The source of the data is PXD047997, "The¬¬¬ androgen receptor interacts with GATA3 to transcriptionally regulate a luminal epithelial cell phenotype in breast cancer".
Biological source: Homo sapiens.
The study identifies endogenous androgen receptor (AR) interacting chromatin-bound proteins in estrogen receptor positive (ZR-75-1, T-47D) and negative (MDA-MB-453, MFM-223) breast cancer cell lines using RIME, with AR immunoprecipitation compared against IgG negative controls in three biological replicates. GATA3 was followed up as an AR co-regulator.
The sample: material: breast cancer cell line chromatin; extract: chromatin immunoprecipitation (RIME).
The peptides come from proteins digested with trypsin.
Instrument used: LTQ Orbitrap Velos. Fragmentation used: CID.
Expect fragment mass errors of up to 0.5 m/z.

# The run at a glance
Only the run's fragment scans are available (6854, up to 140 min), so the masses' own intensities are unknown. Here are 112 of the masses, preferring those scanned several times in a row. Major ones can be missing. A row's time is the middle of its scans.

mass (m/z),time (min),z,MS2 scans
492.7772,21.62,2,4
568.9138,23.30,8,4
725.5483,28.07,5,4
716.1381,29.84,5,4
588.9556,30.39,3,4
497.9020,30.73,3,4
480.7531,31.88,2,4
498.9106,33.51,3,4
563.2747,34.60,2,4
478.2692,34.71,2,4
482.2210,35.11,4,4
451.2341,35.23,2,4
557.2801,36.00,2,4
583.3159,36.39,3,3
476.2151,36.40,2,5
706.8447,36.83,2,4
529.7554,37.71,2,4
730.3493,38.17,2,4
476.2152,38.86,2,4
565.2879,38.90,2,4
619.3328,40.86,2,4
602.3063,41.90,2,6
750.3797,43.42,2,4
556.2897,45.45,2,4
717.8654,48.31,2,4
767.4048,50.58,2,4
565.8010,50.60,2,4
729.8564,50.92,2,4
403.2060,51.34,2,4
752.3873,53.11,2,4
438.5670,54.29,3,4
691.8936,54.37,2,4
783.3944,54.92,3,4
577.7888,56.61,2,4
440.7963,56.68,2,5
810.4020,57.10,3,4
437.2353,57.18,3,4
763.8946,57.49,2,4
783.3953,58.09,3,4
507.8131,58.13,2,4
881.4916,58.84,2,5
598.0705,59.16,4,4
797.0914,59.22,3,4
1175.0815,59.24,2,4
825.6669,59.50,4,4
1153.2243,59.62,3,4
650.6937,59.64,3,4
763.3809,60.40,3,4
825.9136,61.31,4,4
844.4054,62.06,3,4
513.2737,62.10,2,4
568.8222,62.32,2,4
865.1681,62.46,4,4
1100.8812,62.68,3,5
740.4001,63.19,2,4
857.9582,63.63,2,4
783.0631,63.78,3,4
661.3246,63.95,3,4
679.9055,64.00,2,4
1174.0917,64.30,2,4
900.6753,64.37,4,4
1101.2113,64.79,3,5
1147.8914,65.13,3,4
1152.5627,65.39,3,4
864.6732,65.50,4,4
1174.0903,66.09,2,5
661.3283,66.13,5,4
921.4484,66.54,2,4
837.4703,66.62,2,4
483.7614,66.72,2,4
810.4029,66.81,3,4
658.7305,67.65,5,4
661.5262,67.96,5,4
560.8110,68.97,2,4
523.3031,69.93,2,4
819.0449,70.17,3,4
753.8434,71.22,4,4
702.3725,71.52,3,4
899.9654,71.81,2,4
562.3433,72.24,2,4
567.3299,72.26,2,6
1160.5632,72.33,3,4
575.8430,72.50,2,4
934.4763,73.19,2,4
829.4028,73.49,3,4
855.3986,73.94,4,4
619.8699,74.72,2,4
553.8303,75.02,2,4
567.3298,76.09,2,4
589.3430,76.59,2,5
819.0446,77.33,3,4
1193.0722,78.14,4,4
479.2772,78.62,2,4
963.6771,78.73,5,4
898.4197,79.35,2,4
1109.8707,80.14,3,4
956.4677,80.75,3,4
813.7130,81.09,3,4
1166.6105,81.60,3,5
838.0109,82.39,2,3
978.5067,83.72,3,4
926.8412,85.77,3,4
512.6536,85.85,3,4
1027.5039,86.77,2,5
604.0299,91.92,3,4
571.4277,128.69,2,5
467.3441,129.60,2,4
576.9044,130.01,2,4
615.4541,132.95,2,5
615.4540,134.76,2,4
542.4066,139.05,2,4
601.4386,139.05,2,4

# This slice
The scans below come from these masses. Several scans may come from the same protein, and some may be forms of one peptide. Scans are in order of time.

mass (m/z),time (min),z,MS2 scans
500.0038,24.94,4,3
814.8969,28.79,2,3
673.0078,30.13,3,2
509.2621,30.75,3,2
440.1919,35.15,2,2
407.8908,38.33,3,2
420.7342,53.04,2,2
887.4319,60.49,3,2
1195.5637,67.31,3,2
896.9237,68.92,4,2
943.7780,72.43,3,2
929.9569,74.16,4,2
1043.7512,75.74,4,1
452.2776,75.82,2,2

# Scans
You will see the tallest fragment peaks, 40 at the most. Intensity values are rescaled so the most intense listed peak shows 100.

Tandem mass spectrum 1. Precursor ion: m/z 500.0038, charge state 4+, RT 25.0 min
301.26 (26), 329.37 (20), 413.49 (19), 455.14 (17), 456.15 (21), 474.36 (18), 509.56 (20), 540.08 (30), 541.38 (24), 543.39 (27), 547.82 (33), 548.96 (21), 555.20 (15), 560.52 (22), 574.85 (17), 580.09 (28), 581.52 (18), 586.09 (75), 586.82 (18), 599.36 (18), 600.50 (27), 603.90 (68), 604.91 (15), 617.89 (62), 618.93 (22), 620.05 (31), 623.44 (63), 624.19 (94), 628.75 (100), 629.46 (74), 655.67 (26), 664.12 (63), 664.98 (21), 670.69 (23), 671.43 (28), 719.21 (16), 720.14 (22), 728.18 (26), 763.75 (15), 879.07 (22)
Proposed sequence: KLNDAQAPKEEDN(deam)NKPGK
Confidence: 0.35
Lower-ranked matches: KLN(deam)DAQAPKEEDNNKPGK [0.30]; KLNDAQ(deam)APKEEDNNKPGK [0.15]; KLNDAQAPKEEDNN(deam)KPGK [0.10]
These differ only in where the modification sits.
Protein: Immunoglobulin G-binding protein A (spa, P38507, Staphylococcus aureus), a common contaminant
Peak labels for the first candidate:
301.26 → y3
543.39 → y5
628.75 → y11^2
664.12 → y12^2
586.09 → y16^3
603.90 → b11-H2O^2

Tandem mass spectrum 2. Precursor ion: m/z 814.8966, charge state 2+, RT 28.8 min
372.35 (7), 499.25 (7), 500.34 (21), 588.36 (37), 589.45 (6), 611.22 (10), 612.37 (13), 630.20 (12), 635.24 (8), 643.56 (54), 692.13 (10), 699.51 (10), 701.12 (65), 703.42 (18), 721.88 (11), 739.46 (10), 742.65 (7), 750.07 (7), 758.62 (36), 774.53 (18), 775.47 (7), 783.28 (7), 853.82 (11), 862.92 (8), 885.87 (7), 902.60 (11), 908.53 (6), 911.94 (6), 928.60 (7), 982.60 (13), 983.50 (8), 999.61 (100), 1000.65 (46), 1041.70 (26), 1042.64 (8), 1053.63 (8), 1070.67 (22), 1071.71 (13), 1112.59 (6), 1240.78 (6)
Proposed sequence: LN(deam)DSQAPKADAQQNK
Confidence: 0.80
Lower-ranked matches: LNDSQ(deam)APKADAQQNK [0.15]
These differ only in where the modification sits.
Protein: Immunoglobulin G-binding protein A (spa, P38507, Staphylococcus aureus), a common contaminant
Peak labels for the first candidate:
588.36 → y5
703.42 → y6
774.53 → y7
902.60 → y8
999.61 → y9
1070.67 → y10
643.56 → y12^2
701.12 → y13^2
758.62 → y14^2
1041.70 → b10
1112.59 → b11
1240.78 → b12
372.35 → y3-NH3
982.60 → y9-NH3
1053.63 → y10-NH3
692.13 → y13-H2O^2
612.37 → b6-H2O
908.53 → b9-H2O
500.34 → y4-NH3 or y9^2
589.45 → y5+i
775.47 → y7+i
983.50 → y9-NH3+i
1000.65 → y9+i
1042.64 → b10+i
1071.71 → y10+i

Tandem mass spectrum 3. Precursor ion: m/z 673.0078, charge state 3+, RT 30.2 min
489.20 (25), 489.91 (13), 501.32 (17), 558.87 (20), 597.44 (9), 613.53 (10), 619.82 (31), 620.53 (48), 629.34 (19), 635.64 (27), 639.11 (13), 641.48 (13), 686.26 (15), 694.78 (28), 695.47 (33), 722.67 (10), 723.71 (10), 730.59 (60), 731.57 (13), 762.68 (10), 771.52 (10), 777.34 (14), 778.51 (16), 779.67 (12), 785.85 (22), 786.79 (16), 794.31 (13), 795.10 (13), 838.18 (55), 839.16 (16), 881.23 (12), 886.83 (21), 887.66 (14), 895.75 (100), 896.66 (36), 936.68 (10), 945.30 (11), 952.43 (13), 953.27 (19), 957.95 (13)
Proposed sequence: LNDSQAPKADAQQNKFNK
Confidence: 0.90
Protein: Immunoglobulin G-binding protein A (spa, P38507, Staphylococcus aureus), a common contaminant
Peak labels:
778.51 → y6
694.78 → y12^2
730.59 → y13^2
838.18 → y15^2
895.75 → y16^2
952.43 → y17^2
629.34 → b6
620.53 → b12^2

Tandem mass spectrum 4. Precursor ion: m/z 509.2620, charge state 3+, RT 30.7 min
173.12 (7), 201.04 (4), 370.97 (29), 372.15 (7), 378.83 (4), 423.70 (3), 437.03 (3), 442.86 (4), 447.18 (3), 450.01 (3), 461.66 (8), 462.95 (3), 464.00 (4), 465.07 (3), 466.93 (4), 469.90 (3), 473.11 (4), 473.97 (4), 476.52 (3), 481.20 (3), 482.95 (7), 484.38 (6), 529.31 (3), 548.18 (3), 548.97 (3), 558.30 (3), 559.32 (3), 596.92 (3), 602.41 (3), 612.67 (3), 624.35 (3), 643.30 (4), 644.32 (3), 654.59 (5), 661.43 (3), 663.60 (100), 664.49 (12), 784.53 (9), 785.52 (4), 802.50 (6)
Proposed sequence: EAAPNEELVQRNR
Confidence: 0.80
Protein: tRNA-splicing endonuclease subunit Sen2 (TSEN2, Q8NCE0), if the peptide is right
Peak labels:
663.60 → y11^2
201.04 → b2
370.97 → b7^2
173.12 → a2

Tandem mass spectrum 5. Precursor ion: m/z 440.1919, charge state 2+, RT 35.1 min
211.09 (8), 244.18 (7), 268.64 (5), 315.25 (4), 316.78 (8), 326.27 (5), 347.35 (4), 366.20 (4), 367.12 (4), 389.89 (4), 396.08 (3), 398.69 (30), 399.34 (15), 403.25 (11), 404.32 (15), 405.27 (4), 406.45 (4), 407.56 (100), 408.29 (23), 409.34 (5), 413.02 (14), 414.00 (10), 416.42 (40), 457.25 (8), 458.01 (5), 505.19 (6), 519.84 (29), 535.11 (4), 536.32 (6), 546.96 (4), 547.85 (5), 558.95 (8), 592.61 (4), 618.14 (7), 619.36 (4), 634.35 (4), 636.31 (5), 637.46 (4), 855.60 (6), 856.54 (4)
Proposed sequence: EDDIEMK
Confidence: 0.70
Protein: Ubinuclein-2 (UBN2, Q6ZU65), if the peptide is right
Peak labels:
407.56 → y3

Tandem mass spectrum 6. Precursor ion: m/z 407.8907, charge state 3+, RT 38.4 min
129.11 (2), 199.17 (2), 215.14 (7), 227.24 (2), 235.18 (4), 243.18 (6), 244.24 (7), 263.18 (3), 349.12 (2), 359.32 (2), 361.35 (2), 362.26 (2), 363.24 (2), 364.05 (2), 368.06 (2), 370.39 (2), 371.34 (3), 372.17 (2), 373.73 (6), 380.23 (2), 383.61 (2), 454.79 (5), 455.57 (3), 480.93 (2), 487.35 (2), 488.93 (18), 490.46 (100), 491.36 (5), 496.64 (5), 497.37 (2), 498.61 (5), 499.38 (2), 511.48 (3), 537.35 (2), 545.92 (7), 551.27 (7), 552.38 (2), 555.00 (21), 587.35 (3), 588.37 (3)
Proposed sequence: KTFLDKDAQR
Confidence: 0.80
Protein: Remodeling and spacing factor 1 (RSF1, Q96T23), if the peptide is right
Peak labels:
488.93 → y4
496.64 → y8^2
490.46 → b4
491.36 → b4+i

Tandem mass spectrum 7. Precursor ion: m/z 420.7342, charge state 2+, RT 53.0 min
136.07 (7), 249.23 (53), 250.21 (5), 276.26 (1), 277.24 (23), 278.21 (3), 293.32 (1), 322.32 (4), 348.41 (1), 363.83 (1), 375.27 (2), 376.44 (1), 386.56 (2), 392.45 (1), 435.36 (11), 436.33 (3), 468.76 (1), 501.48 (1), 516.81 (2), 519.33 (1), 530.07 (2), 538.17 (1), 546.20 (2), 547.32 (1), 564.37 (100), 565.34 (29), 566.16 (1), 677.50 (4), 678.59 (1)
Proposed sequence: EFAKAFK
Confidence: 0.75
Protein: POU domain, class 6, transcription factor 2 (POU6F2, P78424), if the peptide is right
Peak labels:
564.37 → y5
277.24 → b2
677.50 → b6-NH3
249.23 → a2
565.34 → y5+i
678.59 → b6-NH3+i

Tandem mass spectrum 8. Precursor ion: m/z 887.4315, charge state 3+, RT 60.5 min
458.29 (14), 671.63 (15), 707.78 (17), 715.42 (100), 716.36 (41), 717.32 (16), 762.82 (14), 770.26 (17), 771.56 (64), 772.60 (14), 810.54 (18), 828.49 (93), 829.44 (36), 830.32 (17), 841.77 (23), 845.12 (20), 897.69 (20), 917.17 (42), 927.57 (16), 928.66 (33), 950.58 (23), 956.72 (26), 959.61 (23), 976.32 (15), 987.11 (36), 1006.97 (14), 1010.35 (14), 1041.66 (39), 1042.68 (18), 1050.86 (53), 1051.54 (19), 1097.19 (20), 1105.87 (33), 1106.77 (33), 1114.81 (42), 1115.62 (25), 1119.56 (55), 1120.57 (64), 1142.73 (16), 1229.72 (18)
Proposed sequence: no peptide assigned

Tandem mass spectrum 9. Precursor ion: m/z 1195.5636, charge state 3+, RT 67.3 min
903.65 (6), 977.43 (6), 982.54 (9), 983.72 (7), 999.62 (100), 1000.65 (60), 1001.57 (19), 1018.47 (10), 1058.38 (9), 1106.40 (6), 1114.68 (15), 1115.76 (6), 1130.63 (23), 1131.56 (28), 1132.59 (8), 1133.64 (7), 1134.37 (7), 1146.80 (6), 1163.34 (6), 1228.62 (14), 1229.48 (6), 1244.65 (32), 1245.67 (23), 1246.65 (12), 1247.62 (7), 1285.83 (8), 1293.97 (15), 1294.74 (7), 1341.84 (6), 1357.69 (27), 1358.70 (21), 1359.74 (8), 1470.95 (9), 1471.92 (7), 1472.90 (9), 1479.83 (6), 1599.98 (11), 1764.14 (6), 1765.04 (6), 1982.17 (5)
Proposed sequence: ADAQQNKFN(deam)KDQQSAFYEILNMPNLNEEQR
Confidence: 0.40
Lower-ranked matches: ADAQQN(deam)KFNKDQQSAFYEILNMPNLNEEQR [0.15]; ADAQQ(deam)NKFNKDQQSAFYEILNMPNLNEEQR [0.05]; ADAQ(deam)QNKFNKDQQSAFYEILNMPNLNEEQR [0.05]
These differ only in where the modification sits.
Protein: Immunoglobulin G-binding protein A (spa, P38507, Staphylococcus aureus), a common contaminant, if the peptide is right
Peak labels for the first candidate:
999.62 → y8
1130.63 → y9
1244.65 → y10
1357.69 → y11
1470.95 → y12
1599.98 → y13
1341.84 → y22^2
1018.47 → b9
1146.80 → b10
1058.38 → b18^2
1114.68 → b19^2
1293.97 → b22^2
1000.65 → y8+i
1245.67 → y10+i
1358.70 → y11+i
1471.92 → y12+i

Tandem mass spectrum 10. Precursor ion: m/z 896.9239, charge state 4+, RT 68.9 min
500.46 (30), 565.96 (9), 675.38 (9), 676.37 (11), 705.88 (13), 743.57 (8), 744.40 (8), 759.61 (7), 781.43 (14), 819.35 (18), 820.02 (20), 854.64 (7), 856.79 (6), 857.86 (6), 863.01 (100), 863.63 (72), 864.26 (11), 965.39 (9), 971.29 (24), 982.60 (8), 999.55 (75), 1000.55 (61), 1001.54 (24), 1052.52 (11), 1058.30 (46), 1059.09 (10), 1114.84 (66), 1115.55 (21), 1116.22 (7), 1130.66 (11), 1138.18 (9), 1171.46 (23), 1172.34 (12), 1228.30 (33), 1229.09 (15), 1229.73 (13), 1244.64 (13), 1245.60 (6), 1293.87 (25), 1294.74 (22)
Proposed sequence: ADAQQN(deam)KFNKDQQSAFYEILNMPNLNEEQR
Confidence: 0.25
Lower-ranked matches: ADAQQNKFN(deam)KDQQSAFYEILNMPNLNEEQR [0.25]; ADAQ(deam)QNKFNKDQQSAFYEILNMPNLNEEQR [0.10]; ADAQQ(deam)NKFNKDQQSAFYEILNMPNLNEEQR [0.10]
These differ only in where the modification sits.
Protein: Immunoglobulin G-binding protein A (spa, P38507, Staphylococcus aureus), a common contaminant, if the peptide is right
Peak labels for the first candidate:
675.38 → y5
999.55 → y8
500.46 → y8^2
1130.66 → y9
565.96 → y9^2
1244.64 → y10
759.61 → b13^2
1058.30 → b18^2
705.88 → b18^3
1114.84 → b19^2
743.57 → b19^3
1171.46 → b20^2
781.43 → b20^3
1228.30 → b21^2
819.35 → b21^3
1293.87 → b22^2
863.01 → b22^3
1245.60 → y10+i

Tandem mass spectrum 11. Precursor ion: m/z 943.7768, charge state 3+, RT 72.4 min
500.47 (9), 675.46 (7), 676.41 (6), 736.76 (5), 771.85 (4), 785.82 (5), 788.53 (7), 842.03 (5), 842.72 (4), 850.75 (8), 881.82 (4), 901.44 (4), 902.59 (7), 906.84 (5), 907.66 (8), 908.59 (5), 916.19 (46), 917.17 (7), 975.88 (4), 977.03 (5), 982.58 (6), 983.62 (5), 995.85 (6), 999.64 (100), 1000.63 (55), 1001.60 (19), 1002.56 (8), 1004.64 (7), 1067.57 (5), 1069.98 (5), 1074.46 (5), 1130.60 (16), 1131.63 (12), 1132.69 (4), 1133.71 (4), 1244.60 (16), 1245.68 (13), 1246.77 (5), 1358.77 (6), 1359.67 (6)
Proposed sequence: FN(deam)KDQQSAFYEILNMPNLNEEQR
Confidence: 0.50
Lower-ranked matches: FNKDQ(deam)QSAFYEILNMPNLNEEQR [0.15]; FNKDQQ(deam)SAFYEILNMPNLNEEQR [0.15]
These differ only in where the modification sits.
Protein: Immunoglobulin G-binding protein A (spa, P38507, Staphylococcus aureus), a common contaminant
Peak labels for the first candidate:
675.46 → y5
788.53 → y6
902.59 → y7
999.64 → y8
500.47 → y8^2
1130.60 → y9
1244.60 → y10
1067.57 → b9
1359.67 → b11
850.75 → b14^2
916.19 → b15^2
1000.63 → y8+i
1131.63 → y9+i
1245.68 → y10+i

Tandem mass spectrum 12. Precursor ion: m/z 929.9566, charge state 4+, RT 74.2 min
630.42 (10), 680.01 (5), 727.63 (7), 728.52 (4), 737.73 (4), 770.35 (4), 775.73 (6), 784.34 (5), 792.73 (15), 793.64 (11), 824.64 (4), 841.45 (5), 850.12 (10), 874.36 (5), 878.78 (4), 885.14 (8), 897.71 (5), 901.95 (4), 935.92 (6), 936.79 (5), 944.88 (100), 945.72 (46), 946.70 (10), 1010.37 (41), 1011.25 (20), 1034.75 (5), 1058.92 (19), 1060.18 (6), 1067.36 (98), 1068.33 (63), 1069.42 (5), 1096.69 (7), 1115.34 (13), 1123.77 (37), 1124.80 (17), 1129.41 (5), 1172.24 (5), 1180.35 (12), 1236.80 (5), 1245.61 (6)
Proposed sequence: FNKDQQSAFYEILNMPNLNEEQRN(deam)GFIQSLK
Confidence: 0.35
Lower-ranked matches: FNKDQQSAFYEILNMPNLNEEQRNGFIQ(deam)SLK [0.05]; FNKDQQSAFYEILNMPNLN(deam)EEQRNGFIQSLK [0.05]; FNKDQQSAFYEILNMPN(deam)LNEEQRNGFIQSLK [0.05]
These differ only in where the modification sits.
Protein: Immunoglobulin G-binding protein A (spa, P38507, Staphylococcus aureus), a common contaminant, if the peptide is right
Peak labels for the first candidate:
944.88 → y16^2
630.42 → y16^3
1010.37 → y17^2
1067.36 → y18^2
1123.77 → y19^2
1180.35 → y20^2
680.01 → b11^2
850.12 → b14^2
792.73 → b13^2 or y7

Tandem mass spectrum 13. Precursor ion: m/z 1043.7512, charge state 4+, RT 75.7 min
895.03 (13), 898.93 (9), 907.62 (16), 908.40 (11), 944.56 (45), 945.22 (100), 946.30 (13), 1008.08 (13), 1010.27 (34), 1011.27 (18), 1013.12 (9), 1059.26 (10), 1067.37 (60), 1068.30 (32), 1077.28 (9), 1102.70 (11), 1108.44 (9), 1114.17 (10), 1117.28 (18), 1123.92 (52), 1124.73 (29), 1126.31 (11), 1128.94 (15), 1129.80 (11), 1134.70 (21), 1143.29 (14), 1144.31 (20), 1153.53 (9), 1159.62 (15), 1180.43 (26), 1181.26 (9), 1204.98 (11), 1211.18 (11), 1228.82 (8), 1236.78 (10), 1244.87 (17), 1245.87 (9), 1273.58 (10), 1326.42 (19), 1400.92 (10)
Proposed sequence: ADNNFNKEQQNAFYEILNMPNLNEEQRN(deam)GFIQSLK
Confidence: 0.35
Lower-ranked matches: ADNNFNKEQQNAFYEILNMPNLN(deam)EEQRNGFIQSLK [0.10]; ADNNFNKEQQNAFYEILNMPN(deam)LNEEQRNGFIQSLK [0.10]
These differ only in where the modification sits.
Protein: Immunoglobulin G-binding protein A (spa, P38507, Staphylococcus aureus), a common contaminant, if the peptide is right
Peak labels for the first candidate:
944.56 → y16^2
1010.27 → y17^2
1067.37 → y18^2
1180.43 → y20^2
1244.87 → y21^2
1326.42 → y22^2
1143.29 → b19^2
907.62 → y8 or b15^2
1123.92 → y19^2 or y28^3

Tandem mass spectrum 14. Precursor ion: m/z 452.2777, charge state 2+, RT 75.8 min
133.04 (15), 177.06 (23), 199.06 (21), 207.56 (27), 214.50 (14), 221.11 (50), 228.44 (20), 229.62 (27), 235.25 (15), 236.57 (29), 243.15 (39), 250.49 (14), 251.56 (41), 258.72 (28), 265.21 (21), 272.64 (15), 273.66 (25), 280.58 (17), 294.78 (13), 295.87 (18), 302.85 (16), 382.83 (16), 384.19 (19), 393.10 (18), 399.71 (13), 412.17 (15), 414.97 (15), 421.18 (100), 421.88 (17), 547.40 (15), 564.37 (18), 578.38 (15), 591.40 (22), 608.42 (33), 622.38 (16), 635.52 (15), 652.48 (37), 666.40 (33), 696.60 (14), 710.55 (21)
Proposed sequence: no reliable match

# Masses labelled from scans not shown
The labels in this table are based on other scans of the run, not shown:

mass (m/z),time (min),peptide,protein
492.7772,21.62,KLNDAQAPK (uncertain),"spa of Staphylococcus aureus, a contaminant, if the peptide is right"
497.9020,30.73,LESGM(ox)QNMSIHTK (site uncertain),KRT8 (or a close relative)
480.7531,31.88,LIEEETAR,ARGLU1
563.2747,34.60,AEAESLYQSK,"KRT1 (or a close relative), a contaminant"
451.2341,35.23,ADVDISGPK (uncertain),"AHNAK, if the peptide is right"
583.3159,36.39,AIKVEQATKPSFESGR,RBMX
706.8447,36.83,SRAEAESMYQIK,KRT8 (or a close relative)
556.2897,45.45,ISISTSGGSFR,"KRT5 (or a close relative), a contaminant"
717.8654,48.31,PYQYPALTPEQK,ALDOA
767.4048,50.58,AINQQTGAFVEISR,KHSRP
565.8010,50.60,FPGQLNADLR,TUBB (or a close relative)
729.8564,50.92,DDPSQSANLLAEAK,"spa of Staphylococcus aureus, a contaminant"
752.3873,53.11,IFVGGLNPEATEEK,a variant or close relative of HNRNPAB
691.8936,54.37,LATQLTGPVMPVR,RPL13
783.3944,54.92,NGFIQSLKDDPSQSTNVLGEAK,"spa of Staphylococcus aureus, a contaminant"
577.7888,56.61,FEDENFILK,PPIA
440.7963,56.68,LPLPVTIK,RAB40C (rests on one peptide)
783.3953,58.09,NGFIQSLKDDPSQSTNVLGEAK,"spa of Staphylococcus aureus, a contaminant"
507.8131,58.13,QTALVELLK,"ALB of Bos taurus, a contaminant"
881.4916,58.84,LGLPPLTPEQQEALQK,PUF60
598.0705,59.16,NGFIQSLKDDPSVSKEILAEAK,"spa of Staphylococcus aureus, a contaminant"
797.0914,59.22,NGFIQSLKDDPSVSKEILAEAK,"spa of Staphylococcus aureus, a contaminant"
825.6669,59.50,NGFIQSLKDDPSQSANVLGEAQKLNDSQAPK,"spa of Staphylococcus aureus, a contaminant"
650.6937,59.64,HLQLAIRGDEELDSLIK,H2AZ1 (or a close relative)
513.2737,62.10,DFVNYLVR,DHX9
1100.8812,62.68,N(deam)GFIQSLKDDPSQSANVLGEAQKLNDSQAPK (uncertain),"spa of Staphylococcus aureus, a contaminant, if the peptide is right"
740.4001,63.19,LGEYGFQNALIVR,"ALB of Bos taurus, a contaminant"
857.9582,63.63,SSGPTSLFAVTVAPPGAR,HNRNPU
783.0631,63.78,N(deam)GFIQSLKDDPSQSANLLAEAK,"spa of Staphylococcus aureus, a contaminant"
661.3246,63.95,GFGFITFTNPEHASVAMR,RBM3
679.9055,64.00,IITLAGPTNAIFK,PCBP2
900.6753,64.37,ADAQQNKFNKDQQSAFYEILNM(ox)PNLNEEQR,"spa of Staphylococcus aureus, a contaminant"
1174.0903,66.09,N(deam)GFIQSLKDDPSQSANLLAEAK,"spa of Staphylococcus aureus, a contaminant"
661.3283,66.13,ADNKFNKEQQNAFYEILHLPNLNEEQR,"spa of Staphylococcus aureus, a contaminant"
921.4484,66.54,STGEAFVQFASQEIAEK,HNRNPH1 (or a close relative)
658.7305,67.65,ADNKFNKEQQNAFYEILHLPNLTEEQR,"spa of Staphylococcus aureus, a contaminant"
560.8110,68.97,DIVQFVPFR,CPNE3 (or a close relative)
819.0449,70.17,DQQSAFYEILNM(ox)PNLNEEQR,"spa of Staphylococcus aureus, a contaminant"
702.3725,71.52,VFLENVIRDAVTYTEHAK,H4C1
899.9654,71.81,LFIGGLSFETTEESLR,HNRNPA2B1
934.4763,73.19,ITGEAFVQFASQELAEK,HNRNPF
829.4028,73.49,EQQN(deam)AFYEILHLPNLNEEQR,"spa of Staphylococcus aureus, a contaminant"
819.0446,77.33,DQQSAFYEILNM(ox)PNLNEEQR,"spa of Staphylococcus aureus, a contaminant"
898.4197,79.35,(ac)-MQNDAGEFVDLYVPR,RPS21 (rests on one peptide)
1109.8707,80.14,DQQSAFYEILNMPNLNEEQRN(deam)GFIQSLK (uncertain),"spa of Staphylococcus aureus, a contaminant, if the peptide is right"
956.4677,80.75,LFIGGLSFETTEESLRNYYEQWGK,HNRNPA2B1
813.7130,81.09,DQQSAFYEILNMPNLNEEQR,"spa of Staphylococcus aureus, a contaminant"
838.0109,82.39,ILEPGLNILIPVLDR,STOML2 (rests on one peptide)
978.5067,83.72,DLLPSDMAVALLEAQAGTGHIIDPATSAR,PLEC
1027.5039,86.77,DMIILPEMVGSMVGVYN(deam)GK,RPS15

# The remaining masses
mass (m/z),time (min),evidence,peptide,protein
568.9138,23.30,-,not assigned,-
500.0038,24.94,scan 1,KLNDAQAPKEEDN(deam)NKPGK (site uncertain),"spa of Staphylococcus aureus, a contaminant"
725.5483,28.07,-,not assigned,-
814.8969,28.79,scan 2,LN(deam)DSQAPKADAQQNK (site uncertain),"spa of Staphylococcus aureus, a contaminant"
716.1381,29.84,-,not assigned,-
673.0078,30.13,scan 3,LNDSQAPKADAQQNKFNK,"spa of Staphylococcus aureus, a contaminant"
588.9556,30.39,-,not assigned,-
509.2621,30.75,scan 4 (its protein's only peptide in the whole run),EAAPNEELVQRNR (uncertain),"TSEN2, if the peptide is right (rests on one peptide)"
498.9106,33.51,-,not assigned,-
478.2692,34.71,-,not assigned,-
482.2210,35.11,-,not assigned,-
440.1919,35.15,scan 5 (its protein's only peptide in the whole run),EDDIEMK (uncertain),"UBN2, if the peptide is right (rests on one peptide)"
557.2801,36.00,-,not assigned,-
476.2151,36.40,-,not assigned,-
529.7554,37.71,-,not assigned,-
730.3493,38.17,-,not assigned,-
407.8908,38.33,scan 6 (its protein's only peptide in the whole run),KTFLDKDAQR (uncertain),"RSF1, if the peptide is right (rests on one peptide)"
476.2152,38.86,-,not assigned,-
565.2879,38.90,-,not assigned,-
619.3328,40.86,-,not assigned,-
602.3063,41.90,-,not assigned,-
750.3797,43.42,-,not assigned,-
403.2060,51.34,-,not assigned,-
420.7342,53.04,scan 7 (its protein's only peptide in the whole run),EFAKAFK (uncertain),"POU6F2, if the peptide is right (rests on one peptide)"
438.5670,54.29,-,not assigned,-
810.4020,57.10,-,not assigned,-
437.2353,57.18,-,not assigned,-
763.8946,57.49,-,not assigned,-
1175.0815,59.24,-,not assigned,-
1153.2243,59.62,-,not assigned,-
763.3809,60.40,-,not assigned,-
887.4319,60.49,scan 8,not assigned,-
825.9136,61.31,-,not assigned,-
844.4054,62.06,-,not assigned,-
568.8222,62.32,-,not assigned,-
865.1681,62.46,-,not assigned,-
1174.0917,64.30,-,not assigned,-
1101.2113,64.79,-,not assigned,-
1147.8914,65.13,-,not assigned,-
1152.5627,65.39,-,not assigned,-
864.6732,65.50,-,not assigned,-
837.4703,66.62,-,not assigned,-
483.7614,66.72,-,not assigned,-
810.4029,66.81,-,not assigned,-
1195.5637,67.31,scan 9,ADAQQNKFN(deam)KDQQSAFYEILNMPNLNEEQR (only a guess),"spa of Staphylococcus aureus, a contaminant, if the peptide is right"
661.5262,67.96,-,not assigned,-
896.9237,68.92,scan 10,ADAQQN(deam)KFNKDQQSAFYEILNMPNLNEEQR (only a guess),"spa of Staphylococcus aureus, a contaminant, if the peptide is right"
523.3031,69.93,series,"probably a PEG-type polymer or detergent, in a series 44.026 Da apart in neutral mass",-
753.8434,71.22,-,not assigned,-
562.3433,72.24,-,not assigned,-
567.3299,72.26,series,"probably a PEG-type polymer or detergent, in a series 44.026 Da apart in neutral mass",-
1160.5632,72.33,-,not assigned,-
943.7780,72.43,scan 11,FN(deam)KDQQSAFYEILNMPNLNEEQR (site uncertain),"spa of Staphylococcus aureus, a contaminant"
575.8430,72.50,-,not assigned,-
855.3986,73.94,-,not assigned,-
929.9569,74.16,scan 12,FNKDQQSAFYEILNMPNLNEEQRN(deam)GFIQSLK (only a guess),"spa of Staphylococcus aureus, a contaminant, if the peptide is right"
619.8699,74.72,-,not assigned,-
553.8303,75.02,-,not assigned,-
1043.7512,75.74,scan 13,ADNNFNKEQQNAFYEILNMPNLNEEQRN(deam)GFIQSLK (only a guess),"spa of Staphylococcus aureus, a contaminant, if the peptide is right"
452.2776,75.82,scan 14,not assigned,-
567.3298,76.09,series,"probably a PEG-type polymer or detergent, in a series 44.026 Da apart in neutral mass",-
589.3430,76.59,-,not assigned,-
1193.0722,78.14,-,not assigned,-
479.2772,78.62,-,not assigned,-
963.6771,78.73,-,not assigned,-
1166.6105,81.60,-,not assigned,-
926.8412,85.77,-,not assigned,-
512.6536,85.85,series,"probably a PEG-type polymer or detergent, in a series 44.026 Da apart in neutral mass",-
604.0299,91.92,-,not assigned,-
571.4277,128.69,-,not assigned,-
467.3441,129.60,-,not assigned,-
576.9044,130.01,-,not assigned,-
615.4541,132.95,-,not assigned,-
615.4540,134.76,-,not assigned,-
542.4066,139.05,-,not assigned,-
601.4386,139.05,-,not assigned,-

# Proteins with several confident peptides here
- Scans 1, 2, 3 and 11: 4 peptides of Immunoglobulin G-binding protein A (spa, P38507, Staphylococcus aureus), a common contaminant. These scans cover residues 85-122 and 319-336 of its 508 residues. Scans 9, 10, 12 and 13 may belong here too.